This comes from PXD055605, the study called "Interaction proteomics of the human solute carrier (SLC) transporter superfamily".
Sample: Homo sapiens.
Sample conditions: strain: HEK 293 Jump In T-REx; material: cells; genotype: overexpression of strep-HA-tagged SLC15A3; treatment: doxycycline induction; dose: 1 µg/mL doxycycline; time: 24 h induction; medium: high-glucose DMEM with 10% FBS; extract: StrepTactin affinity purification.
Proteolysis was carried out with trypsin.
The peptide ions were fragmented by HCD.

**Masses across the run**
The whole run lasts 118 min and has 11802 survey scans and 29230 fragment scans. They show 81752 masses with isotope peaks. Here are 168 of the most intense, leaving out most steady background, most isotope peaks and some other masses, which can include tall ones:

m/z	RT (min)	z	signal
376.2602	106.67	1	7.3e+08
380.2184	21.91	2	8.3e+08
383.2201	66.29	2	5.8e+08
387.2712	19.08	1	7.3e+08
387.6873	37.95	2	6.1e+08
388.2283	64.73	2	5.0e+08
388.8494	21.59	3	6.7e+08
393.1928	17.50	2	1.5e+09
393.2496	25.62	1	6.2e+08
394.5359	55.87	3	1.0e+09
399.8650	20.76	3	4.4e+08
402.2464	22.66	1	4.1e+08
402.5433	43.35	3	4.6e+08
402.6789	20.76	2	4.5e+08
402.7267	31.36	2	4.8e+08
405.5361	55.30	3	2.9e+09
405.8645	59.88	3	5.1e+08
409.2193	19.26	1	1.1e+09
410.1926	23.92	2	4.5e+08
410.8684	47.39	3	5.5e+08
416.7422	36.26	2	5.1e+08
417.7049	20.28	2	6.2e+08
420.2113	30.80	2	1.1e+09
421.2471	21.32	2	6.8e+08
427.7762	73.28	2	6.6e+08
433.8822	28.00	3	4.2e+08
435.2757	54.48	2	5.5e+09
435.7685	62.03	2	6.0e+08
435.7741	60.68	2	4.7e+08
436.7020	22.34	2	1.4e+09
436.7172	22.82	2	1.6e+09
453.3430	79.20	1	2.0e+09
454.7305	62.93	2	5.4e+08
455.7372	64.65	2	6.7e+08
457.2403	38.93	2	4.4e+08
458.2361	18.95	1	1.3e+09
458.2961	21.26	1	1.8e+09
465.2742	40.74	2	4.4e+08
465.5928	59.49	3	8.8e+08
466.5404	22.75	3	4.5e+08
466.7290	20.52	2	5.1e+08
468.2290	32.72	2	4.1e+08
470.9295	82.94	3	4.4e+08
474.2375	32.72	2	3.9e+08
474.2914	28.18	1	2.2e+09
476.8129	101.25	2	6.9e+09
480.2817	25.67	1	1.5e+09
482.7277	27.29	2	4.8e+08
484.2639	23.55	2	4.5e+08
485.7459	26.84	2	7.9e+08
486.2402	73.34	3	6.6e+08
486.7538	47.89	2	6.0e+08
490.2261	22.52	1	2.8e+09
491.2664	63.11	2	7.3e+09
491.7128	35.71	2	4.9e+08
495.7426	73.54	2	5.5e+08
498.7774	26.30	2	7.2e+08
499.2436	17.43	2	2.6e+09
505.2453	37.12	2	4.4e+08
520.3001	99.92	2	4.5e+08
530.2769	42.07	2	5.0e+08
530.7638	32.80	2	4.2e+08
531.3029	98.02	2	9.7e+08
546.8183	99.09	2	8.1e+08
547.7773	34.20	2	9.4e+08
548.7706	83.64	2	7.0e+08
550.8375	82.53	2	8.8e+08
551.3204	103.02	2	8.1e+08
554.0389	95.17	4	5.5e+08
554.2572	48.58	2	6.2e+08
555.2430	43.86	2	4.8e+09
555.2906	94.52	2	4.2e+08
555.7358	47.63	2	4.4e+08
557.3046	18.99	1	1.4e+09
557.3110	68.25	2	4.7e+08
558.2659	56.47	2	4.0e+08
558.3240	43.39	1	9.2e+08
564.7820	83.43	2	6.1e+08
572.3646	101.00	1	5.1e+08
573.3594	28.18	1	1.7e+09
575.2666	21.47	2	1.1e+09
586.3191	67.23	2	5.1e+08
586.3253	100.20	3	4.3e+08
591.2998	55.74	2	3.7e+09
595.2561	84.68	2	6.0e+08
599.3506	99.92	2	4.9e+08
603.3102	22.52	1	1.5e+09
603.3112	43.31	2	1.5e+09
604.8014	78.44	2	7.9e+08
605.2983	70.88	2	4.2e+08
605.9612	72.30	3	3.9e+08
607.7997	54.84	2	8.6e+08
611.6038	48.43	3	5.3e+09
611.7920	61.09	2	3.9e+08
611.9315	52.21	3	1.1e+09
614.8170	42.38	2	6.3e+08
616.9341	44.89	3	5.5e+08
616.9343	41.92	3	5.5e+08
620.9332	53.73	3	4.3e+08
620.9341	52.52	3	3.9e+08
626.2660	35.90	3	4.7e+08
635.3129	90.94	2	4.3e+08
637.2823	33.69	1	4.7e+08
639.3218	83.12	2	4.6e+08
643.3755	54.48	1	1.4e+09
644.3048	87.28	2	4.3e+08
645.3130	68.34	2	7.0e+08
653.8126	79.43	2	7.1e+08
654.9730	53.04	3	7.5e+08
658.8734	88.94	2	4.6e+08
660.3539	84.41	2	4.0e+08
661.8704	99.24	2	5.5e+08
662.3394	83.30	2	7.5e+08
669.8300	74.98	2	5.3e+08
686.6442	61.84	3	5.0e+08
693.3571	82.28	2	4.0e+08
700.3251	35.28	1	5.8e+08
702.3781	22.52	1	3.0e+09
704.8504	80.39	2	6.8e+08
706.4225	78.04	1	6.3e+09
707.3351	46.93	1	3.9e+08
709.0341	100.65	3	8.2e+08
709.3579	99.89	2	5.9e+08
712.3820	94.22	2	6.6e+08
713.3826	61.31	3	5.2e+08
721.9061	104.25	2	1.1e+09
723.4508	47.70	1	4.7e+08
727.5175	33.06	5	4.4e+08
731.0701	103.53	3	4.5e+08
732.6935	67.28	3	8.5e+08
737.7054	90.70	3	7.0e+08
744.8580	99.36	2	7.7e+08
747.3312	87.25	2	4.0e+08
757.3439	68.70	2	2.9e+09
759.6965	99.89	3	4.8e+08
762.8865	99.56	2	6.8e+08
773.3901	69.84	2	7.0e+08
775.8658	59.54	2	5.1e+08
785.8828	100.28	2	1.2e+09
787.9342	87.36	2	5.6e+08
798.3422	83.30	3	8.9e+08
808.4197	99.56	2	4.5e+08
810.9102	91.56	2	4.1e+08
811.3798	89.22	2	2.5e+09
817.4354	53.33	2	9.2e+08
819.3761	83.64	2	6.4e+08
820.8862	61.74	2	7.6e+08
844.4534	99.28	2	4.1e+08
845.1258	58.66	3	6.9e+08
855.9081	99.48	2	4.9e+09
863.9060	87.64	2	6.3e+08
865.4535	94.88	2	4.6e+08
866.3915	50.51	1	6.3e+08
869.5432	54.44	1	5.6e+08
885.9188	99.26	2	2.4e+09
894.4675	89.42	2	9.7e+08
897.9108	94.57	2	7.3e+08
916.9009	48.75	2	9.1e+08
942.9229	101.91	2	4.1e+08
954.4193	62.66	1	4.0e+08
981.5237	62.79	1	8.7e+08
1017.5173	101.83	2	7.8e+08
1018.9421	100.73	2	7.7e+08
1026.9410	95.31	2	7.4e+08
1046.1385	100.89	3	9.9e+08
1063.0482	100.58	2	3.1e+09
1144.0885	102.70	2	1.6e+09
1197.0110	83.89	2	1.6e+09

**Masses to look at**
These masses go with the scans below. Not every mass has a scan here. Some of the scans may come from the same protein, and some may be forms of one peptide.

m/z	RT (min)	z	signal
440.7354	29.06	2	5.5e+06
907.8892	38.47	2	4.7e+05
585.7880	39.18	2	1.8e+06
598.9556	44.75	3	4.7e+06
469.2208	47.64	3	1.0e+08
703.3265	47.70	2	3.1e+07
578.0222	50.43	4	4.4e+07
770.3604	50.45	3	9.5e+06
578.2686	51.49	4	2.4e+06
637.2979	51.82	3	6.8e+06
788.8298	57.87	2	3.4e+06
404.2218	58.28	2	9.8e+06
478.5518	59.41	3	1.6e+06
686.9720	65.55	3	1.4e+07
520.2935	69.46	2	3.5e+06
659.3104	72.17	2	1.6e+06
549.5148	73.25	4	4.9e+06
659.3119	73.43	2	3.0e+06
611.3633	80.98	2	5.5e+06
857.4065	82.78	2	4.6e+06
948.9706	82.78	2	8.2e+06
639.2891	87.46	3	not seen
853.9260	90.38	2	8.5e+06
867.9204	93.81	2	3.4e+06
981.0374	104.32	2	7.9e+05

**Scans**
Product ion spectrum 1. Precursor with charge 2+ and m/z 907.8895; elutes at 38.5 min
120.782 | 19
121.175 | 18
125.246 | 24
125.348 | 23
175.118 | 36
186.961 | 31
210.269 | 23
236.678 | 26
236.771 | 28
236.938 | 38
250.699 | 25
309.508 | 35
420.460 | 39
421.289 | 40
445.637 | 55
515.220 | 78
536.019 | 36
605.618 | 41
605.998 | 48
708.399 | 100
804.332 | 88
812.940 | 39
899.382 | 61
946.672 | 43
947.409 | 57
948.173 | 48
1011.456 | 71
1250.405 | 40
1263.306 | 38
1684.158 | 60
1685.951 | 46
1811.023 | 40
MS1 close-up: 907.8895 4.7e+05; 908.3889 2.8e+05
Ions assigned: 175.12 -> y1 +R, 804.33 -> y6, 515.22 -> b5, 1011.46 -> b10, 899.38 -> precursor-17(2+)
Matches:
#1 AGDRDPLGNDC(cam)PEQDR (tentative)

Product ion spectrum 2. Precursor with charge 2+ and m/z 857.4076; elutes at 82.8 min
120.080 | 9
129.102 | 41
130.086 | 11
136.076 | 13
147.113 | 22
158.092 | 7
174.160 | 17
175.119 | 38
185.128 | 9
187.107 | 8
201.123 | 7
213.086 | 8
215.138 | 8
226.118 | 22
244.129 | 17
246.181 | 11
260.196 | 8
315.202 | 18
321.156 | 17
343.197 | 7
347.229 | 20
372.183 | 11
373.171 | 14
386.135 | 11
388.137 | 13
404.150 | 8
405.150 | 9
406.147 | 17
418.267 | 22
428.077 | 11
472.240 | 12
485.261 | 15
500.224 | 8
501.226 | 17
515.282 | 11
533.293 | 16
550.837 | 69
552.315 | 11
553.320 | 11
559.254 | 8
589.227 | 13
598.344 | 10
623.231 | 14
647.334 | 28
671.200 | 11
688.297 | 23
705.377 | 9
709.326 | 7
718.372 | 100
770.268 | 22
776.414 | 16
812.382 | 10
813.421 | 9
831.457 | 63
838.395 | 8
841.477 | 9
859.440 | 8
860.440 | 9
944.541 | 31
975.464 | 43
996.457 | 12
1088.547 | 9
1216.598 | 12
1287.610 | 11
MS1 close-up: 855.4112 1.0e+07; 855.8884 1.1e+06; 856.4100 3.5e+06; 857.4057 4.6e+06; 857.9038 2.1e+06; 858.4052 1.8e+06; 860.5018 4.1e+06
Ions assigned: 147.11 -> y1 +K, 246.18 -> y2 +V, 347.23 -> y3 +T, 418.27 -> y4 +A, 533.29 -> y5 +D, 647.33 -> y6 +N, 718.37 -> y7 +A, 831.46 -> y8 +I, 944.54 -> y9 +I, 187.11 -> b2 +VS, 244.13 -> b3 +G, 343.20 -> b4 +V, 472.24 -> b5 +E, 623.23 -> b6 +C(triox), 770.27 -> b7 +M(ox), 129.10 -> y1-18, 130.09 -> y1-17, 515.28 -> y5-18, 226.12 -> b3-18, 315.20 -> a4, 185.13 -> internal IA, 201.12 -> internal TV, 373.17 -> internal SGVE, 428.08 -> internal EC(triox)M(ox)
Matches:
#1 VSGVEC(triox)M(ox)IIANDATVK (good)

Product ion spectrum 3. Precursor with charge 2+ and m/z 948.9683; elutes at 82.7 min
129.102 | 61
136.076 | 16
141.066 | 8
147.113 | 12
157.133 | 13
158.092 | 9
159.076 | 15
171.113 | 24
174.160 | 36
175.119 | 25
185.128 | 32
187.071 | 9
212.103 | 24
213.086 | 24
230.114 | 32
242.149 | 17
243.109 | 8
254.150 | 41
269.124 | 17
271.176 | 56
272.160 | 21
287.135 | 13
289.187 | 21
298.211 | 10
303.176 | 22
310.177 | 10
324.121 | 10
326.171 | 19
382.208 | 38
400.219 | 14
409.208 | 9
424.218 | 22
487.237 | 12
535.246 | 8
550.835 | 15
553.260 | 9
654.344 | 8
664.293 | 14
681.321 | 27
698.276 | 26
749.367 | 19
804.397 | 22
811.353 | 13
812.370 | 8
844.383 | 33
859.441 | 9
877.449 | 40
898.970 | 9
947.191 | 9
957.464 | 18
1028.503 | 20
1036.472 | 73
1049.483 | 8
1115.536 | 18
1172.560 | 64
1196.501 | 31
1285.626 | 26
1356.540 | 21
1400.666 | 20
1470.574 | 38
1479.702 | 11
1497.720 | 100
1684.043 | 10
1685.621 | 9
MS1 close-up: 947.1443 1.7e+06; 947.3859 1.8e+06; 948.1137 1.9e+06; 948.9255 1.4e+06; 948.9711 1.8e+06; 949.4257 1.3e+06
Ions assigned: 147.11 -> y1 +K, 310.18 -> y2 +Y, 424.22 -> y3 +N, 553.26 -> y4 +E, 681.32 -> y5 +Q, 844.38 -> y6 +Y, 957.46 -> y7 +L, 1028.50 -> y8 +A, 1115.54 -> y9 +S, 1172.56 -> y10 +G, 1400.67 -> y12 +DL, 1497.72 -> y13 +P, 749.37 -> y13(2+), 171.11 -> b2 +LG, 272.16 -> b3 +T, 400.22 -> b4 +Q, 129.10 -> y1-18, 535.25 -> y4-18, 664.29 -> y5-17, 1479.70 -> y13-18, 254.15 -> b3-18, 382.21 -> b4-18, 141.07 -> internal GT-18, 157.13 -> internal AL-28, 159.08 -> internal GT, 185.13 -> internal AL, 212.10 -> internal TQ-18, 213.09 -> internal PD, 230.11 -> internal TQ, 269.12 -> internal GTQ-18, 287.14 -> internal GTQ, 326.17 -> internal PDL, 136.08 -> imm(Y)
Matches:
#1 LGTQPDLGSALYQENYK (firm)

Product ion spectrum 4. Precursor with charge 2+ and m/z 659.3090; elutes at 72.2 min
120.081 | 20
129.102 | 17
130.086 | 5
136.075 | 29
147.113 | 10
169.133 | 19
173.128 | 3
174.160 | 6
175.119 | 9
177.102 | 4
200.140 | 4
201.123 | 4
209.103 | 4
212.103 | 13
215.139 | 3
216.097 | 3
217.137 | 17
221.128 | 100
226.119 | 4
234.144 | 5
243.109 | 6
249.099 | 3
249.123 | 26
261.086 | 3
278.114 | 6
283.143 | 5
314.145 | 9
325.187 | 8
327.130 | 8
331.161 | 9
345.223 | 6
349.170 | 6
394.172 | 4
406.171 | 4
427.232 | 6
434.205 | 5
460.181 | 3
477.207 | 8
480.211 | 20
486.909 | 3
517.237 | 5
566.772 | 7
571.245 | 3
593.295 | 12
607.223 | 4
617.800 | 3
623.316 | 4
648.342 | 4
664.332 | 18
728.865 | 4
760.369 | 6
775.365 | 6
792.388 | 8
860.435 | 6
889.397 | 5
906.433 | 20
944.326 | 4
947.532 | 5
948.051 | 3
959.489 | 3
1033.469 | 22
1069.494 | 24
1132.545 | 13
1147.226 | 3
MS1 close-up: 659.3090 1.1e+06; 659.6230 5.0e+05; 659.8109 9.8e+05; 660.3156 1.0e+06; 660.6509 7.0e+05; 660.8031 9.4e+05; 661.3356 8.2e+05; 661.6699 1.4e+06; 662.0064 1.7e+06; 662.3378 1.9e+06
Ions assigned: 147.11 -> y1 +K, 234.14 -> y2 +S, 349.17 -> y3 +S(fo), 480.21 -> y4 +M, 593.30 -> y5 +I, 664.33 -> y6 +A, 792.39 -> y7 +Q, 906.43 -> y8 +N, 1069.49 -> y9 +Y, 249.12 -> b2 +TF, 129.10 -> y1-18, 130.09 -> y1-17, 331.16 -> y3-18, 775.37 -> y7-17, 394.17 -> b3-18, 221.13 -> a2, 243.11 -> internal NQ, 278.11 -> internal YN, 314.15 -> internal NQA, 406.17 -> internal YNQ, 427.23 -> internal NQAI, 477.21 -> internal YNQA, 120.08 -> imm(F), 136.08 -> imm(Y)
Matches:
#1 TFYNQAIMS(fo)SK (good)

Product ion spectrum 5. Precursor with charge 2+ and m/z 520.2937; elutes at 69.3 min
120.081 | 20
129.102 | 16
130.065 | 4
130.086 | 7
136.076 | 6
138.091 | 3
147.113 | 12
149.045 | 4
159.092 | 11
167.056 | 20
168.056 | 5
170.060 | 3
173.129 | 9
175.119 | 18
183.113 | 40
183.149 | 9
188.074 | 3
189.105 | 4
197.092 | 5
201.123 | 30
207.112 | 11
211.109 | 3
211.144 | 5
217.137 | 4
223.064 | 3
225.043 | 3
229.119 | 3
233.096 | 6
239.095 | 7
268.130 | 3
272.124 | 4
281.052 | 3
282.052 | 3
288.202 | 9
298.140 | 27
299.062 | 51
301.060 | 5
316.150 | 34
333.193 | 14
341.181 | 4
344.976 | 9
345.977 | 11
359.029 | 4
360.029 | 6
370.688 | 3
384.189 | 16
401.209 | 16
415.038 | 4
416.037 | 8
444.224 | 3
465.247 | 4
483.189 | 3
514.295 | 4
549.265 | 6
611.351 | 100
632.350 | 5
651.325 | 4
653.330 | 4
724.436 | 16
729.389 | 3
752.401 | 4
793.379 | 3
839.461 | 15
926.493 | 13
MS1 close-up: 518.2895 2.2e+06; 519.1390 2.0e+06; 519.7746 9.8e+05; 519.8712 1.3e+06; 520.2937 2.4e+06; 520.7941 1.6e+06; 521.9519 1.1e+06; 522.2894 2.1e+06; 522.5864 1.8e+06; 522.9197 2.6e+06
Ions assigned: 175.12 -> y1 +R, 514.30 -> y4 +IPE, 611.35 -> y5 +P, 724.44 -> y6 +I, 839.46 -> y7 +D, 926.49 -> y8 +S, 201.12 -> b2 +IS, 316.15 -> b3 +D, 384.19 -> y3-17, 183.11 -> b2-18, 298.14 -> b3-18, 173.13 -> a2, 183.15 -> internal IP-28, 211.14 -> internal IP, 229.12 -> internal DI
Matches:
#1 ISDIPIPER (firm)

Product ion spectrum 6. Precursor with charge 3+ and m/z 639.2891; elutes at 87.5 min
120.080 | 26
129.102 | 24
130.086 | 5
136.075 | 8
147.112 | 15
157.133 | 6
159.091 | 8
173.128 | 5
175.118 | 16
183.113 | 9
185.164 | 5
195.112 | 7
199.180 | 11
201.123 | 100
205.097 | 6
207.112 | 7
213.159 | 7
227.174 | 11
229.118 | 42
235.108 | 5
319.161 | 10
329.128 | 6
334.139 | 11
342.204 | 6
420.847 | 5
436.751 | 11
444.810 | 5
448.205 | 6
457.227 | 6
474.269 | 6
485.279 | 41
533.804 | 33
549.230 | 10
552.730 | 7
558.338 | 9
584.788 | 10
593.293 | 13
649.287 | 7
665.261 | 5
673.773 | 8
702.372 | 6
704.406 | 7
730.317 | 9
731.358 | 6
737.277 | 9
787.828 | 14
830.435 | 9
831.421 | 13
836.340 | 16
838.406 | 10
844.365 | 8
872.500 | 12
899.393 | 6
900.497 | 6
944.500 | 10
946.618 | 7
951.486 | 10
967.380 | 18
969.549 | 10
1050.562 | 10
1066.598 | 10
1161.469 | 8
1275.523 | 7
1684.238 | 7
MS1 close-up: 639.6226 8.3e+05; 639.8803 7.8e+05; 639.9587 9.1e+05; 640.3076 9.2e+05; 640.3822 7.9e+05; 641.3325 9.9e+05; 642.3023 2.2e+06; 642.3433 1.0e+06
Ions assigned: 147.11 -> y1 +K, 319.16 -> y3 +GD, 448.21 -> y4 +E, 737.28 -> y6 +C(cam)E, 836.34 -> y7 +V, 967.38 -> y8 +M, 552.73 -> y9(2+) +H, 1161.47 -> y10 +G, 1275.52 -> y11 +N, 673.77 -> y12(2+) +A, 730.32 -> y13(2+) +I, 787.83 -> y14(2+) +D, 844.37 -> y15(2+) +L, 229.12 -> b2 +DL, 342.20 -> b3 +L, 457.23 -> b4 +D, 129.10 -> y1-18, 130.09 -> y1-17, 665.26 -> y12-17(2+), 201.12 -> a2
Matches:
#1 DLLDIANGHMVC(cam)EEGDK (firm)

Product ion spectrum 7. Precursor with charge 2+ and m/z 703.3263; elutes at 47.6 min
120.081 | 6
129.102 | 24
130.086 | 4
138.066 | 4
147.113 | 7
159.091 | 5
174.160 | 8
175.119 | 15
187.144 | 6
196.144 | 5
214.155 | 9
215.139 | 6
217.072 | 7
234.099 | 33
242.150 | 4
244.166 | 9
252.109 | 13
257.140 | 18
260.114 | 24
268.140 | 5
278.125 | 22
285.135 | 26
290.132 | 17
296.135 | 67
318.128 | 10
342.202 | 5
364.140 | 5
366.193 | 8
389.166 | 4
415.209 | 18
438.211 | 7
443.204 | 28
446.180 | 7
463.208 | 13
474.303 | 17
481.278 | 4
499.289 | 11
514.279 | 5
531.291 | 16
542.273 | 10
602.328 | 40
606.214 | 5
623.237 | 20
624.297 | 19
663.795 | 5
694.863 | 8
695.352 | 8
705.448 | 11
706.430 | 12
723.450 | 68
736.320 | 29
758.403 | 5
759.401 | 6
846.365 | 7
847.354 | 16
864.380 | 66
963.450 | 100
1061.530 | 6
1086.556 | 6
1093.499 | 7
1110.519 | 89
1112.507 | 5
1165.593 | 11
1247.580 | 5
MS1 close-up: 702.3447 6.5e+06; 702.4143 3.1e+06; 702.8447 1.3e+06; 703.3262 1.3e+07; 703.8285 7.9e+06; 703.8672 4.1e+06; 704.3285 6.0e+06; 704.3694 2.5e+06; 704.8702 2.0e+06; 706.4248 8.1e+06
Ions assigned: 175.12 -> y1 +R, 463.21 -> y3 +C(cam)Q, 623.24 -> y4 +C(cam), 736.32 -> y5 +L, 864.38 -> y6 +Q, 963.45 -> y7 +V, 1110.52 -> y8 +F, 1247.58 -> y9 +H, 624.30 -> y9(2+), 296.14 -> b3 +GTH, 443.20 -> b4 +F, 542.27 -> b5 +V, 446.18 -> y3-17, 606.21 -> y4-17, 847.35 -> y6-17, 1093.50 -> y8-17, 278.13 -> b3-18, 268.14 -> a3, 415.21 -> a4, 514.28 -> a5, 214.16 -> internal QL-28, 242.15 -> internal QL, 257.14 -> internal HF-28, 285.14 -> internal HF, 120.08 -> imm(F)
Matches:
#1 GTHFVQLC(cam)C(cam)QR (firm)

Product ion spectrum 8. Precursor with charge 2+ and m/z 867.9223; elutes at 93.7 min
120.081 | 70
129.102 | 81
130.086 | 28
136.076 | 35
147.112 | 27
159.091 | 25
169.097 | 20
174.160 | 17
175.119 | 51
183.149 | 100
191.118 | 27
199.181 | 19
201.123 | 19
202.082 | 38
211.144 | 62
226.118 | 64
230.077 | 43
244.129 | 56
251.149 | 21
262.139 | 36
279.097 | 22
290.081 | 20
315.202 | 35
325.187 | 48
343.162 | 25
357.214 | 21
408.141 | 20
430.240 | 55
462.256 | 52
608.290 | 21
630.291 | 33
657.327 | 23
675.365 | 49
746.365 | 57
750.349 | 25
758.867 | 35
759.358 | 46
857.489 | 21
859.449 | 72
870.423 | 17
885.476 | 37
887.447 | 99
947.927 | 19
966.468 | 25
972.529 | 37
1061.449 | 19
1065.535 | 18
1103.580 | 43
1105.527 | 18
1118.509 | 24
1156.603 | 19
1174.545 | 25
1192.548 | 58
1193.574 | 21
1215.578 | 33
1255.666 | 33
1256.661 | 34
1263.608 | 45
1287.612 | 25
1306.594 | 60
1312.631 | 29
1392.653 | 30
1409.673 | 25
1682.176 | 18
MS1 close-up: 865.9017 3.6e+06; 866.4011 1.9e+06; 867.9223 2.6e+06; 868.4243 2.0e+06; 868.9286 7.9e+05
Ions assigned: 147.11 -> y1 +K, 746.37 -> y7, 859.45 -> y8 +I, 972.53 -> y9 +I, 1103.58 -> y10 +M, 1263.61 -> y11 +C(cam), 1392.65 -> y12 +E, 244.13 -> b3 +VSG, 1174.55 -> b11, 129.10 -> y1-18, 130.09 -> y1-17, 357.21 -> y3-18, 657.33 -> y6-18, 169.10 -> b2-18, 226.12 -> b3-18, 325.19 -> b4-18
Matches:
#1 VSGVEC(cam)MIIANDAT(fo)VK (good)

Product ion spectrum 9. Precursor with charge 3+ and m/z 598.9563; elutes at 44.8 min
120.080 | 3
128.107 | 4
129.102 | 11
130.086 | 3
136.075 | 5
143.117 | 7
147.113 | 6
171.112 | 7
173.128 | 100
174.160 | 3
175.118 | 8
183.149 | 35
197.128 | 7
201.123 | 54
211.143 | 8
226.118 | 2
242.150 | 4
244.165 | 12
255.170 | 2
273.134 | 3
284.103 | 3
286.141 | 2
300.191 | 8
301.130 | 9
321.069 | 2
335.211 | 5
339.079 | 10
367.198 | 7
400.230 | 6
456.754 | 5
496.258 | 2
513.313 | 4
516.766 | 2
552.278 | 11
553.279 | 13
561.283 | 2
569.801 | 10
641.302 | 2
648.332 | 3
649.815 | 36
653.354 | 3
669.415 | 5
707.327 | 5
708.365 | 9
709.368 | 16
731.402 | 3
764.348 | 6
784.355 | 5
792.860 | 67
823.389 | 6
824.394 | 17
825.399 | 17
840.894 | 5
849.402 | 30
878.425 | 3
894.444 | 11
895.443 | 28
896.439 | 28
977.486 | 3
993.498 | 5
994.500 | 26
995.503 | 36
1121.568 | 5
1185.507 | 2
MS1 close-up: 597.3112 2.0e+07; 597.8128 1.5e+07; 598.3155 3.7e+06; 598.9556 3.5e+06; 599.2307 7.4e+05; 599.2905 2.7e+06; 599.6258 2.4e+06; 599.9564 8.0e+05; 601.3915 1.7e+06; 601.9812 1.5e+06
Ions assigned: 175.12 -> y1 +R, 400.23 -> y3 +PQ, 513.31 -> y4 +L, 669.42 -> y5 +R, 335.21 -> y5(2+), 456.75 -> y7(2+) +QD, 569.80 -> y9(2+) +PE, 649.82 -> y10(2+) +C(cam), 707.33 -> y11(2+) +D, 764.35 -> y12(2+) +N, 792.86 -> y13(2+) +G, 849.40 -> y14(2+) +L, 211.14 -> b2 +PL, 1121.57 -> y9-17, 561.28 -> y9-17(2+), 641.30 -> y10-17(2+), 784.36 -> y13-17(2+), 840.89 -> y14-17(2+), 183.15 -> a2
Matches:
#1 PLGNDC(cam)PEQDRLPQR (firm)

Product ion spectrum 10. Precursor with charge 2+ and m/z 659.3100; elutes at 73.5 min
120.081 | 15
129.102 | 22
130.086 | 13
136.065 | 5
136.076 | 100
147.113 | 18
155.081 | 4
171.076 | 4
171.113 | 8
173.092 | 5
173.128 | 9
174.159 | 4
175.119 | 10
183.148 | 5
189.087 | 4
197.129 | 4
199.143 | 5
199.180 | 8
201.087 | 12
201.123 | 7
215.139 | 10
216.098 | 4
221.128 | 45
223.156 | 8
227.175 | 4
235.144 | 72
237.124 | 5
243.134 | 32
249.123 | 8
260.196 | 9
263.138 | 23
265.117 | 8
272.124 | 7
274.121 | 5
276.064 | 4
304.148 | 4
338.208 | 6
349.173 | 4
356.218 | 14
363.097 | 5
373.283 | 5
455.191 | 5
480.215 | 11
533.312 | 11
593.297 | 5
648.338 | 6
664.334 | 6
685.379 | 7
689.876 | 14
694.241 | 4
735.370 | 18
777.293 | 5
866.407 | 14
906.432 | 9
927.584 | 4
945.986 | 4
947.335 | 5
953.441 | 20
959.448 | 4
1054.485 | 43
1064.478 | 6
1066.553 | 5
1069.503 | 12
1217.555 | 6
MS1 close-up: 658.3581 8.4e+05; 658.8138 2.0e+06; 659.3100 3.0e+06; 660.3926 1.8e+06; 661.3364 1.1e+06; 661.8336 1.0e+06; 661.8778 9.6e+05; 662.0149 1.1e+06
Ions assigned: 147.11 -> y1 +K, 349.17 -> y3 +S(fo)S, 480.22 -> y4 +M, 593.30 -> y5 +I, 664.33 -> y6 +A, 906.43 -> y8 +NQ, 1069.50 -> y9 +Y, 249.12 -> b2 +TF, 129.10 -> y1-18, 130.09 -> y1-17, 221.13 -> a2, 120.08 -> imm(F), 136.08 -> imm(Y)
Matches:
#1 TFYNQAIMS(fo)SK (speculative)
#2 TFYNQAIMSS(fo)K (speculative)
Localization is not certain.

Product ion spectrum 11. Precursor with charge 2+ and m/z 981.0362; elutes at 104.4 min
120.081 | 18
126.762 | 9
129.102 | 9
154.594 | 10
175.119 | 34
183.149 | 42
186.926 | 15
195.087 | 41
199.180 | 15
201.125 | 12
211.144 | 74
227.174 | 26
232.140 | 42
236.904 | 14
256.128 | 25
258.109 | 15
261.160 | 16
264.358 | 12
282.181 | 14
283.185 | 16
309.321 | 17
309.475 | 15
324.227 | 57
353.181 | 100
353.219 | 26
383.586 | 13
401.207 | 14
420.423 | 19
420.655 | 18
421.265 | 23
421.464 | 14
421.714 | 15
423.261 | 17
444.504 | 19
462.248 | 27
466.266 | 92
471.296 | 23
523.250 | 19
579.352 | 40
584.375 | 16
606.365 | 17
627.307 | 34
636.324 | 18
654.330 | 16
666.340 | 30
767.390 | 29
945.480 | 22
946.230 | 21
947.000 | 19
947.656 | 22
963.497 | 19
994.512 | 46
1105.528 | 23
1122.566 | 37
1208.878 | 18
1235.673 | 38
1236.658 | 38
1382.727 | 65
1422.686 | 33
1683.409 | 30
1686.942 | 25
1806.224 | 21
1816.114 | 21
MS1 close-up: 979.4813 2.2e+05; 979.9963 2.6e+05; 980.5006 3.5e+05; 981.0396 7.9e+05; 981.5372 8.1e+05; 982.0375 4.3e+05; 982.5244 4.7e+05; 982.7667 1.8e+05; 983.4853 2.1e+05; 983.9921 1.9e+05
Ions assigned: 175.12 -> y1 +R, 232.14 -> y2 +G, 462.25 -> y4 +MV, 666.34 -> y6 +GF, 767.39 -> y7 +T, 994.51 -> y9 +NI, 1122.57 -> y10 +Q, 1382.73 -> y12 +FL, 256.13 -> b2 +(fo)-NI, 353.18 -> b3 +P, 466.27 -> b4 +L, 579.35 -> b5 +L, 324.23 -> internal IPL, 471.30 -> internal PLLF, 120.08 -> imm(F)
Matches:
#1 (fo)-NIPLLFLQNITGFMVGR (good)

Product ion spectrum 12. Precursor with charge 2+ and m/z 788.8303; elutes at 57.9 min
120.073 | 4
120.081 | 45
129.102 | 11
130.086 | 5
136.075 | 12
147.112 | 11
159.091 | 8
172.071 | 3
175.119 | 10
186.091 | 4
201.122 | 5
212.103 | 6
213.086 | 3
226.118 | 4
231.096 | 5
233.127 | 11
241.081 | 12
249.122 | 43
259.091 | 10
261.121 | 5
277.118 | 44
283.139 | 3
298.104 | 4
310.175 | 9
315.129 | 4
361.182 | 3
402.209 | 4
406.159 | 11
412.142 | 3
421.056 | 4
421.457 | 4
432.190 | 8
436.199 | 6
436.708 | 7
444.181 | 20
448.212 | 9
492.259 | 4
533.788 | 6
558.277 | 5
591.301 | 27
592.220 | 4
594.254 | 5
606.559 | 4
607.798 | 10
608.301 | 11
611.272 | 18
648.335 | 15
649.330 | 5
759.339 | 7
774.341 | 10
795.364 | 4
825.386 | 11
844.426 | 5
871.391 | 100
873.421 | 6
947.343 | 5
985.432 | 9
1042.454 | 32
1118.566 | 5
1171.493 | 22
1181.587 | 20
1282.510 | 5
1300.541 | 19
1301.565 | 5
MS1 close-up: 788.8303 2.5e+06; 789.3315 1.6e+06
Ions assigned: 175.12 -> y1 +R, 361.18 -> y3 +S(fo)A, 448.21 -> y4 +S, 611.27 -> y5 +Y, 774.34 -> y6 +Y, 871.39 -> y7 +P, 436.20 -> y7(2+), 985.43 -> y8 +N, 1042.45 -> y9 +G, 1171.49 -> y10 +E, 1300.54 -> y11 +E, 277.12 -> b2 +FE, 406.16 -> b3 +E, 592.22 -> b5 +EG, 594.25 -> y5-17, 249.12 -> a2, 172.07 -> internal GN, 212.10 -> internal NP, 231.10 -> internal EE-28, 233.13 -> internal PY-28, 241.08 -> internal EE-18, 259.09 -> internal EE, 261.12 -> internal PY, 120.08 -> imm(F), 136.08 -> imm(Y)
Matches:
#1 FEEEGNPYYSS(fo)AR (fair)
#2 FEEEGNPYYS(fo)SAR (speculative)
Localization is not certain.

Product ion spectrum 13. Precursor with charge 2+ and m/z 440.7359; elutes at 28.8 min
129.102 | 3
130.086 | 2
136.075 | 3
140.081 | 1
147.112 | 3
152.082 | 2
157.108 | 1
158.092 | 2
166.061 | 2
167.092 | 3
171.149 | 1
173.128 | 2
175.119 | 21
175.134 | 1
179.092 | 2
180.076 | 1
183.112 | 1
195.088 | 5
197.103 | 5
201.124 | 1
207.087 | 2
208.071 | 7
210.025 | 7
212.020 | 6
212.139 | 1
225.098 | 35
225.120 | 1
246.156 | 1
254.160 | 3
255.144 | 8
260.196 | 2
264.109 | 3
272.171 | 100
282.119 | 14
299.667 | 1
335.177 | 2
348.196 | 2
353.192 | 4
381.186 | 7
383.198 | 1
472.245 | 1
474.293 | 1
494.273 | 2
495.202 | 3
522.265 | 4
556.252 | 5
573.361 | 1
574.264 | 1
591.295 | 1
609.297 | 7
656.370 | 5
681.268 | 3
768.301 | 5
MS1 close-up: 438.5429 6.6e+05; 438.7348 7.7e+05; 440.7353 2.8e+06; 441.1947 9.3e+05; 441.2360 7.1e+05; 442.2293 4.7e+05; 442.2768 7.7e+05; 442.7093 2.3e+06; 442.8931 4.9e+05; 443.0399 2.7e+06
Ions assigned: 175.12 -> y1 +R, 272.17 -> y2 +P, 656.37 -> y6, 225.10 -> b2 +SH, 282.12 -> b3 +G, 381.19 -> b4 +V, 494.27 -> b5 +L, 609.30 -> b6 +D, 157.11 -> y1-18, 158.09 -> y1-17, 254.16 -> y2-18, 255.14 -> y2-17, 207.09 -> b2-18, 264.11 -> b3-18, 197.10 -> a2, 353.19 -> a4, 167.09 -> internal HG-28, 195.09 -> internal HG
Matches:
#1 SHGVLDPR (firm)

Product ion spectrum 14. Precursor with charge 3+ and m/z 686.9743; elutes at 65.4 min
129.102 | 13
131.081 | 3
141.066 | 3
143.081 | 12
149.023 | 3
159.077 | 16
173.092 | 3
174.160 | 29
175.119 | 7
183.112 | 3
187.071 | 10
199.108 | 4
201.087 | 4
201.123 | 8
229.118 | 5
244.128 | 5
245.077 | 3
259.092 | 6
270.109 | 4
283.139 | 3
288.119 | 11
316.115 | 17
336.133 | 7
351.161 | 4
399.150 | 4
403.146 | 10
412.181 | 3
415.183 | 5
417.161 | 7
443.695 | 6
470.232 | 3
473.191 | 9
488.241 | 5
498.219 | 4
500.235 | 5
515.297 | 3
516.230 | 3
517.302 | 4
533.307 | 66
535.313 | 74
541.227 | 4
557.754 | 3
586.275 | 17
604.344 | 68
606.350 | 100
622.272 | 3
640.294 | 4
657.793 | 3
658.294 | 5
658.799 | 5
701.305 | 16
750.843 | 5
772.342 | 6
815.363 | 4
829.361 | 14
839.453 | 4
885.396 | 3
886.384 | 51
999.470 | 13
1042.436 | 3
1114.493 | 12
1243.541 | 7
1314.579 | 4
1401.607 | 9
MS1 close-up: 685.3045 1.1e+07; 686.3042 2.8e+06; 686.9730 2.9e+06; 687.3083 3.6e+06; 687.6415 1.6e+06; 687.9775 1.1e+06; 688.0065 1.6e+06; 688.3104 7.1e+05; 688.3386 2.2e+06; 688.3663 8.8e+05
Ions assigned: no assignments
Matches: unidentified

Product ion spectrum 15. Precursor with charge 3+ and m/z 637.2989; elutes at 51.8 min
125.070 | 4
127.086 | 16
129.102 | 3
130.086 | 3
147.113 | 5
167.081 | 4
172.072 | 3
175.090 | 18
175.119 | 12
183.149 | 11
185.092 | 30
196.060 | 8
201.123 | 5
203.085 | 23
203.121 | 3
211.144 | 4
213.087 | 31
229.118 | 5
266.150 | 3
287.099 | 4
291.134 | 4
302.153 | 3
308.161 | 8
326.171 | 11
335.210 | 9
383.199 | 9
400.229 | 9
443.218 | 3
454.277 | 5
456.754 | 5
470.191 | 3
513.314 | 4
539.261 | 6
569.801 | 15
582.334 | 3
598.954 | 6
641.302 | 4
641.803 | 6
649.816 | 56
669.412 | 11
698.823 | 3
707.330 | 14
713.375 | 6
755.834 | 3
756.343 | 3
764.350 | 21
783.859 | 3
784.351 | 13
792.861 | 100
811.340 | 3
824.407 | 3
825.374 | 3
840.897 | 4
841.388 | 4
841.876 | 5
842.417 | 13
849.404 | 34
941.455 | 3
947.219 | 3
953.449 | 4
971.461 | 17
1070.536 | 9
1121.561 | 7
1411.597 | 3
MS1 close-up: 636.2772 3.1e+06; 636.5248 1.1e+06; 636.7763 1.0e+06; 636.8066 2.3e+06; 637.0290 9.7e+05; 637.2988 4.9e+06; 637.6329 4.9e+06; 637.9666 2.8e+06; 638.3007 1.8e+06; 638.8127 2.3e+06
Against scan 9, this peptide measures about 115.03 Da heavier. The peaks in common include scan 9's y5(2+), y7(2+), y9(2+), y10(2+), y11(2+), y12(2+), y13(2+) and y14(2+). Shifted by that mass: scan 9's b2 to 326.17 (b3 here).
Ions assigned: 175.12 -> y1 +R, 400.23 -> y3 +PQ, 513.31 -> y4 +L, 669.41 -> y5 +R, 335.21 -> y5(2+), 456.75 -> y7(2+) +QD, 569.80 -> y9(2+) +PE, 649.82 -> y10(2+) +C(cam), 707.33 -> y11(2+) +D, 764.35 -> y12(2+) +N, 792.86 -> y13(2+) +G, 849.40 -> y14(2+) +L, 598.95 -> y15(3+) +P, 213.09 -> b2 +DP, 326.17 -> b3 +L, 755.83 -> b13(2+), 1121.56 -> y9-17, 641.30 -> y10-17(2+), 698.82 -> y11-17(2+), 783.86 -> y13-18(2+), 784.35 -> y13-17(2+), 840.90 -> y14-17(2+), 308.16 -> b3-18, 185.09 -> a2, 172.07 -> internal GN, 183.15 -> internal PL-28, 211.14 -> internal PL, 287.10 -> internal GND, 470.19 -> internal PEQD, 641.80 -> y10-17(2+) M+1
Matches:
#1 DPLGNDC(cam)PEQDRLPQR (firm)

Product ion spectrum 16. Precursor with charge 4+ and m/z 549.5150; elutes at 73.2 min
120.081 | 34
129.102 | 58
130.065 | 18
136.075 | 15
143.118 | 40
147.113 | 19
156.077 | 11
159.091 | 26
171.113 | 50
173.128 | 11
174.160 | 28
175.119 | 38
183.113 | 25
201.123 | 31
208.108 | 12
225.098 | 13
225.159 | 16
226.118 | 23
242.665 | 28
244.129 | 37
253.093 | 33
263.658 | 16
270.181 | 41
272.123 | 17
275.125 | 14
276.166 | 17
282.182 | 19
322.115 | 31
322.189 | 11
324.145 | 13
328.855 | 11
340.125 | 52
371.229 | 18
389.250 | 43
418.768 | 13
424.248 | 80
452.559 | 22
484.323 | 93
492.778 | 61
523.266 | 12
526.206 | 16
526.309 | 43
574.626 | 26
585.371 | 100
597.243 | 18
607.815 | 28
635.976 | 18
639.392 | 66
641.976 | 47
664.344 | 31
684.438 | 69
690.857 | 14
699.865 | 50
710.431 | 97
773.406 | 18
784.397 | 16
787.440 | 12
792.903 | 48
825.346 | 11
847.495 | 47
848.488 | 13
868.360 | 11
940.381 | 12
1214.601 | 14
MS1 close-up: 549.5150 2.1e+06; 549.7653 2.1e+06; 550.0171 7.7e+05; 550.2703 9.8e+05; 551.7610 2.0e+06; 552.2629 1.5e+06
Ions assigned: no assignments
Matches: no confident match

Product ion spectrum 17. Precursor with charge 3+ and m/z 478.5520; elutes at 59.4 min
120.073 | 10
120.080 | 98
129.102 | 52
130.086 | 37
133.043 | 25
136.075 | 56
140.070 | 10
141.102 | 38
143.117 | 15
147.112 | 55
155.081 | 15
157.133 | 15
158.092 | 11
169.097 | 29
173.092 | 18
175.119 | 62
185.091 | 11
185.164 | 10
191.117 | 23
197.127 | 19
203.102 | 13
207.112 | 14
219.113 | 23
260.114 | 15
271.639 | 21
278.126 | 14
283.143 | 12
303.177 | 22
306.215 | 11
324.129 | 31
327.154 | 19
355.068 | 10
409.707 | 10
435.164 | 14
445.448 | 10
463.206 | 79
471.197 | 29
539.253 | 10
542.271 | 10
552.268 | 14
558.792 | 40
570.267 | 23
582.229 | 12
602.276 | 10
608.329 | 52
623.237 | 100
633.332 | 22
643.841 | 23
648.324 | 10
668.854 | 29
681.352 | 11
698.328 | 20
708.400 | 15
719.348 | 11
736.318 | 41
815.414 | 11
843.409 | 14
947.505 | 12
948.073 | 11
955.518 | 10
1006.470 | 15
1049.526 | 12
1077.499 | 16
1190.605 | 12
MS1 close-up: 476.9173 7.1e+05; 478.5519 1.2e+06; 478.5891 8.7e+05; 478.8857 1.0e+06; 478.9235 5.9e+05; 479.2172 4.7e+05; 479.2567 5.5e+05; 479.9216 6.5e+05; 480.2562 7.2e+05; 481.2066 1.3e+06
Compared with scan 7, this peptide measures about 28.00 Da heavier. Recurring here: that scan's y1, y3, y4 and y5. Moved by the same mass: that scan's b3 to 324.13, b4 to 471.20, b5 to 570.27.
Ions assigned: 175.12 -> y1 +R, 303.18 -> y2 +Q, 463.21 -> y3 +C(cam), 623.24 -> y4 +C(cam), 736.32 -> y5 +L, 324.13 -> b3 +GT(fo)H, 471.20 -> b4 +F, 570.27 -> b5 +V, 698.33 -> b6 +Q, 158.09 -> y1-17, 542.27 -> a5, 120.08 -> imm(F), 133.04 -> imm(C(cam))
Matches:
#1 GT(fo)HFVQLC(cam)C(cam)QR (tentative)
#2 (fo)-GTHFVQLC(cam)C(cam)QR (speculative)
Localization is not certain.

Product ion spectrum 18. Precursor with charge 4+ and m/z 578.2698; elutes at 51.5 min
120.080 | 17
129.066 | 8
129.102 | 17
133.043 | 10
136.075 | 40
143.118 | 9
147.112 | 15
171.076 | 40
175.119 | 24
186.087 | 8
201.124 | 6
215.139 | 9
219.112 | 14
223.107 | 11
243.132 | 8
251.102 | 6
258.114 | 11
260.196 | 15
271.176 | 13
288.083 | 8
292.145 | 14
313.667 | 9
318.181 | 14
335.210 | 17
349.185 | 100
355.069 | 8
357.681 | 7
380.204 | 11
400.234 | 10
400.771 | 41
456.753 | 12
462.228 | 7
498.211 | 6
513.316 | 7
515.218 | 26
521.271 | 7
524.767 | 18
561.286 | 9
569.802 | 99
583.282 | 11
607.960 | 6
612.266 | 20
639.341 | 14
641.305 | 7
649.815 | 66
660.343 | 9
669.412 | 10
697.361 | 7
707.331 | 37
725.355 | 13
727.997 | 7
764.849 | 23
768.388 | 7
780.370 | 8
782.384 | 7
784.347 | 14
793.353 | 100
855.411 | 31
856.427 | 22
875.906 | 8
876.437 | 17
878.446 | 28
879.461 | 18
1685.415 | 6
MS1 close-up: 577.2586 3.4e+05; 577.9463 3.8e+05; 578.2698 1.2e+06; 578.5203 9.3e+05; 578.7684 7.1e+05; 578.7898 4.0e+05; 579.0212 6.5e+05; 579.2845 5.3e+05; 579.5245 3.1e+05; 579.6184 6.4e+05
Against scan 15, the neutral mass is about 400.18 Da heavier. Shared peaks include scan 15's y3, y4, y5, y5(2+), y7(2+), y9(2+), y10(2+) and y11(2+).
Ions assigned: 175.12 -> y1 +R, 400.23 -> y3 +PQ, 513.32 -> y4 +L, 669.41 -> y5 +R, 335.21 -> y5(2+), 456.75 -> y7(2+) +QD, 521.27 -> y8(2+) +E, 569.80 -> y9(2+) +P, 380.20 -> y9(3+), 649.82 -> y10(2+) +C(cam), 707.33 -> y11(2+) +D, 764.85 -> y12(2+) +N(deam), 793.35 -> y13(2+) +G, 728.00 -> y18(3+), 129.07 -> b2 +AG, 515.22 -> b5 +DRD, 258.11 -> b5(2+), 612.27 -> b6 +P, 725.36 -> b7 +L, 782.38 -> b8 +G, 561.29 -> y9-17(2+), 641.31 -> y10-17(2+), 784.35 -> y13-18(2+), 498.21 -> b10-17(2+), 697.36 -> a7, 288.08 -> internal GN(deam)D, 133.04 -> imm(C(cam))
Matches:
#1 AGDRDPLGN(deam)DC(cam)PEQDRLPQR (firm)

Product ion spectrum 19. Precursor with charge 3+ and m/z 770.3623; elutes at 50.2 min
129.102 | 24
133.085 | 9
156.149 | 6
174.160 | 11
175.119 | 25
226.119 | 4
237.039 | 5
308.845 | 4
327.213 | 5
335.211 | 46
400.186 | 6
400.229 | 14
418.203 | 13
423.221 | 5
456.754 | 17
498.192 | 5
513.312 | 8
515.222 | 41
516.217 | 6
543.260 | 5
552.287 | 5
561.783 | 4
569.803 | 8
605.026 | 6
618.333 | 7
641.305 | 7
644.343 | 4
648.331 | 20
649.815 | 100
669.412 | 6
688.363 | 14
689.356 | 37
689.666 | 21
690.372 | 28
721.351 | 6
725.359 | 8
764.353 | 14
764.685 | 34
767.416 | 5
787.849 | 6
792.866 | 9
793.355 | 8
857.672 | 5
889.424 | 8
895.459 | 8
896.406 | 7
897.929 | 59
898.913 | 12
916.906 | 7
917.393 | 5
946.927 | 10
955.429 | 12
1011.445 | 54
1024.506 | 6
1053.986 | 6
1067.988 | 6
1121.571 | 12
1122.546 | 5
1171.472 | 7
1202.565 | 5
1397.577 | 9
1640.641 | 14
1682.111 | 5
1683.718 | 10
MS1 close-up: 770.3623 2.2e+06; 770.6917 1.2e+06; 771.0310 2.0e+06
Compared with scan 18, this peptide measures about 0.99 Da lighter. Shared peaks include scan 18's y1, y3, y4, y5, y5(2+), y7(2+), y9(2+) and y10(2+). Moved by the same mass, divided by the ion's charge: scan 18's y12(2+) to 764.35, y13(2+) to 792.87.
Ions assigned: 175.12 -> y1 +R, 400.23 -> y3 +PQ, 513.31 -> y4 +L, 669.41 -> y5 +R, 335.21 -> y5(2+), 456.75 -> y7(2+) +QD, 569.80 -> y9(2+) +PE, 649.82 -> y10(2+) +C(cam), 764.35 -> y12(2+) +ND, 792.87 -> y13(2+) +G, 897.93 -> y15(2+) +PL, 515.22 -> b5, 725.36 -> b7 +PL, 896.41 -> b9 +GN, 1011.45 -> b10 +D, 1171.47 -> b11 +C(cam), 1397.58 -> b13 +PE, 1640.64 -> b15 +QD, 955.43 -> b17(2+) +RL, 1067.99 -> b19(2+) +PQ, 767.42 -> y6-17, 895.46 -> y7-17, 1024.51 -> y8-17, 1121.57 -> y9-17, 641.31 -> y10-17(2+), 889.42 -> y15-17(2+), 498.19 -> b5-17, 946.93 -> b17-17(2+), 764.69 -> precursor-17(3+), 226.12 -> internal PQ, 400.19 -> internal LGND
Matches:
#1 AGDRDPLGNDC(cam)PEQDRLPQR (firm)

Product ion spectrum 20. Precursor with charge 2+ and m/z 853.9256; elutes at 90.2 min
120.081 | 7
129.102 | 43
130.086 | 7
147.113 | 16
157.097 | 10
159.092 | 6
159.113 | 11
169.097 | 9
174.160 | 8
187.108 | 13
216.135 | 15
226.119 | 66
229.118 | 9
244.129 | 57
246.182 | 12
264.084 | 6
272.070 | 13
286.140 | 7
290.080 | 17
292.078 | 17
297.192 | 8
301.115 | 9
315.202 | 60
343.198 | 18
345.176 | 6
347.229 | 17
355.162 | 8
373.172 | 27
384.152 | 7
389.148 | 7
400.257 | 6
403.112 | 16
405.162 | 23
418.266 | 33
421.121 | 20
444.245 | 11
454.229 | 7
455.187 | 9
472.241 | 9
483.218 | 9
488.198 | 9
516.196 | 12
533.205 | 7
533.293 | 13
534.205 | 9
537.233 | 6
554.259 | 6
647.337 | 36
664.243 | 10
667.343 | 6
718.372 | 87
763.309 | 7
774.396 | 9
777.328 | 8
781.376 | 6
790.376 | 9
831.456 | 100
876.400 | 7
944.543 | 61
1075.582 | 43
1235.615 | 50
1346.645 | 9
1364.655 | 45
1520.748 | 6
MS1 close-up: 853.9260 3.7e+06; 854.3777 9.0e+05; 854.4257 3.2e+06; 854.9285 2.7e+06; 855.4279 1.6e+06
Relative to scan 8, this peptide measures about 27.99 Da lighter. The peaks in common include scan 8's b3 and y1. Shifted by that mass: scan 8's y7 to 718.37, y8 to 831.46, y9 to 944.54, y10 to 1075.58, y11 to 1235.62.
Ions assigned: 147.11 -> y1 +K, 246.18 -> y2 +V, 347.23 -> y3 +T, 418.27 -> y4 +A, 533.29 -> y5 +D, 647.34 -> y6 +N, 718.37 -> y7 +A, 831.46 -> y8 +I, 944.54 -> y9 +I, 1075.58 -> y10 +M, 1235.62 -> y11 +C(cam), 1364.66 -> y12 +E, 1520.75 -> y14 +GV, 187.11 -> b2 +VS, 244.13 -> b3 +G, 343.20 -> b4 +V, 472.24 -> b5 +E, 763.31 -> b7 +C(cam)M, 876.40 -> b8 +I, 129.10 -> y1-18, 130.09 -> y1-17, 400.26 -> y4-18, 1346.65 -> y12-18, 169.10 -> b2-18, 226.12 -> b3-18, 454.23 -> b5-18, 159.11 -> a2, 216.14 -> a3, 315.20 -> a4, 444.25 -> a5, 157.10 -> internal GV, 229.12 -> internal VE, 264.08 -> internal C(cam)M-28, 272.07 -> internal EC(cam)-18, 286.14 -> internal GVE, 290.08 -> internal EC(cam), 292.08 -> internal C(cam)M, 301.12 -> internal AND, 373.17 -> internal SGVE, 389.15 -> internal VEC(cam), 403.11 -> internal EC(cam)M-18, 405.16 -> internal C(cam)MI, 421.12 -> internal EC(cam)M, 534.21 -> internal EC(cam)MI
Matches:
#1 VSGVEC(cam)MIIANDATVK (firm)

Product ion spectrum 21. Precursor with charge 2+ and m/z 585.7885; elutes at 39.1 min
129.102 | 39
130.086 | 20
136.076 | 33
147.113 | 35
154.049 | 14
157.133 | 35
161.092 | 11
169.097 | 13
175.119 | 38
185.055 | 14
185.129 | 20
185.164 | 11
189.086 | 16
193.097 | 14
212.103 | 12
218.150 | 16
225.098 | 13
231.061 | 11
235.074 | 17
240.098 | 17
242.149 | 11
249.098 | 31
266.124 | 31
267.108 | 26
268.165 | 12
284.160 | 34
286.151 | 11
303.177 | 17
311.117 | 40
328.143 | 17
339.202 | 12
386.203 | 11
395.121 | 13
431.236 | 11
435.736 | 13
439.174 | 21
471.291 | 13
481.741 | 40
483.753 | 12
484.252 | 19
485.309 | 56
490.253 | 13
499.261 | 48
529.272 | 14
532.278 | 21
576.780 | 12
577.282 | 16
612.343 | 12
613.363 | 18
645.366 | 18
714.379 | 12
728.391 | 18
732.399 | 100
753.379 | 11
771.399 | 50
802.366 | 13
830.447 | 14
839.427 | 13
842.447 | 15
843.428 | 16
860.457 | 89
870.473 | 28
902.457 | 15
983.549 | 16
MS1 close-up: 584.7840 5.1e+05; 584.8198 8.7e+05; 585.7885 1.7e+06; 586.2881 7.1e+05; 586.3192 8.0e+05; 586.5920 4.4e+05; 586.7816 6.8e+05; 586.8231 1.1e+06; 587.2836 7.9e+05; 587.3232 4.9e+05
Ions assigned: 175.12 -> y1 +R, 303.18 -> y2 +Q, 431.24 -> y3 +Q, 532.28 -> y4 +T, 645.37 -> y5 +L, 732.40 -> y6 +S, 860.46 -> y7 +Q, 499.26 -> y8(2+) +H, 311.12 -> b2 +(ac)-MH, 439.17 -> b3 +Q, 286.15 -> y2-17, 842.45 -> y7-18, 843.43 -> y7-17, 490.25 -> y8-18(2+), 576.78 -> precursor-18(2+), 577.28 -> precursor-18(2+) M+1
Matches:
#1 (ac)-MHQSLTQQR (firm)

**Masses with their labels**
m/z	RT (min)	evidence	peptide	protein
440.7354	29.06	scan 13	SHGVLDPR	UBIAD1
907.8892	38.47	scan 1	AGDRDPLGNDC(cam)PEQDR (uncertain)	UBIAD1, if the peptide is right
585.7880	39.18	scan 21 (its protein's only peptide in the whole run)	(ac)-MHQSLTQQR	TMEM255A (or a close relative) (rests on one peptide)
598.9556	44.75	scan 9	PLGNDC(cam)PEQDRLPQR	UBIAD1
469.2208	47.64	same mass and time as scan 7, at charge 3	GTHFVQLC(cam)C(cam)QR	MCCC2
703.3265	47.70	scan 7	GTHFVQLC(cam)C(cam)QR	MCCC2
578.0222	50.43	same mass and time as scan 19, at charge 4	AGDRDPLGNDC(cam)PEQDRLPQR	UBIAD1
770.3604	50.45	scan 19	AGDRDPLGNDC(cam)PEQDRLPQR	UBIAD1
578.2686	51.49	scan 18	AGDRDPLGN(deam)DC(cam)PEQDRLPQR	UBIAD1
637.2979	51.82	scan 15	DPLGNDC(cam)PEQDRLPQR	UBIAD1
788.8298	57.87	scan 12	FEEEGNPYYSS(fo)AR (site uncertain)	MCCC2
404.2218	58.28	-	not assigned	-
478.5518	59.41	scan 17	GT(fo)HFVQLC(cam)C(cam)QR (site uncertain)	MCCC2
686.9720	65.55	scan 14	not assigned	-
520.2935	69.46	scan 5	ISDIPIPER	DPY19L4
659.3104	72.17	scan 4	TFYNQAIMS(fo)SK	MCCC2
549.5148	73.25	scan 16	not assigned	-
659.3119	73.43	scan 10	TFYNQAIMS(fo)SK (only a guess)	MCCC2, if the peptide is right
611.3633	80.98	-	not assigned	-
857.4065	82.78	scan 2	VSGVEC(triox)M(ox)IIANDATVK	MCCC2
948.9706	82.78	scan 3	LGTQPDLGSALYQENYK	MCCC2
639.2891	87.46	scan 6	DLLDIANGHMVC(cam)EEGDK	DPY19L4
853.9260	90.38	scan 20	VSGVEC(cam)MIIANDATVK	MCCC2
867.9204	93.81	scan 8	VSGVEC(cam)MIIANDAT(fo)VK	MCCC2
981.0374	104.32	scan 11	(fo)-NIPLLFLQNITGFMVGR	MCCC2

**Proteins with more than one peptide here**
- Scans 2, 3, 4, 7, 8, 11, 12, 17 and 20: 6 peptides of Methylcrotonoyl-CoA carboxylase beta chain, mitochondrial (MCCC2, Q9HCC0). These scans cover residues 31-47, 126-141, 194-204, 384-411 and 513-525 of its 563 residues. Scan 10 may belong here too.
- Scans 5 and 6: 2 peptides of Probable C-mannosyltransferase DPY19L4 (DPY19L4, Q7Z388). These scans cover residues 31-39 and 661-677 of its 723 residues.
- Scans 9, 13, 15, 18 and 19: 4 peptides of UbiA prenyltransferase domain-containing protein 1 (UBIAD1, Q9Y5Z9). These scans cover residues 21-40 and 75-82 of its 338 residues. Scan 1 may belong here too.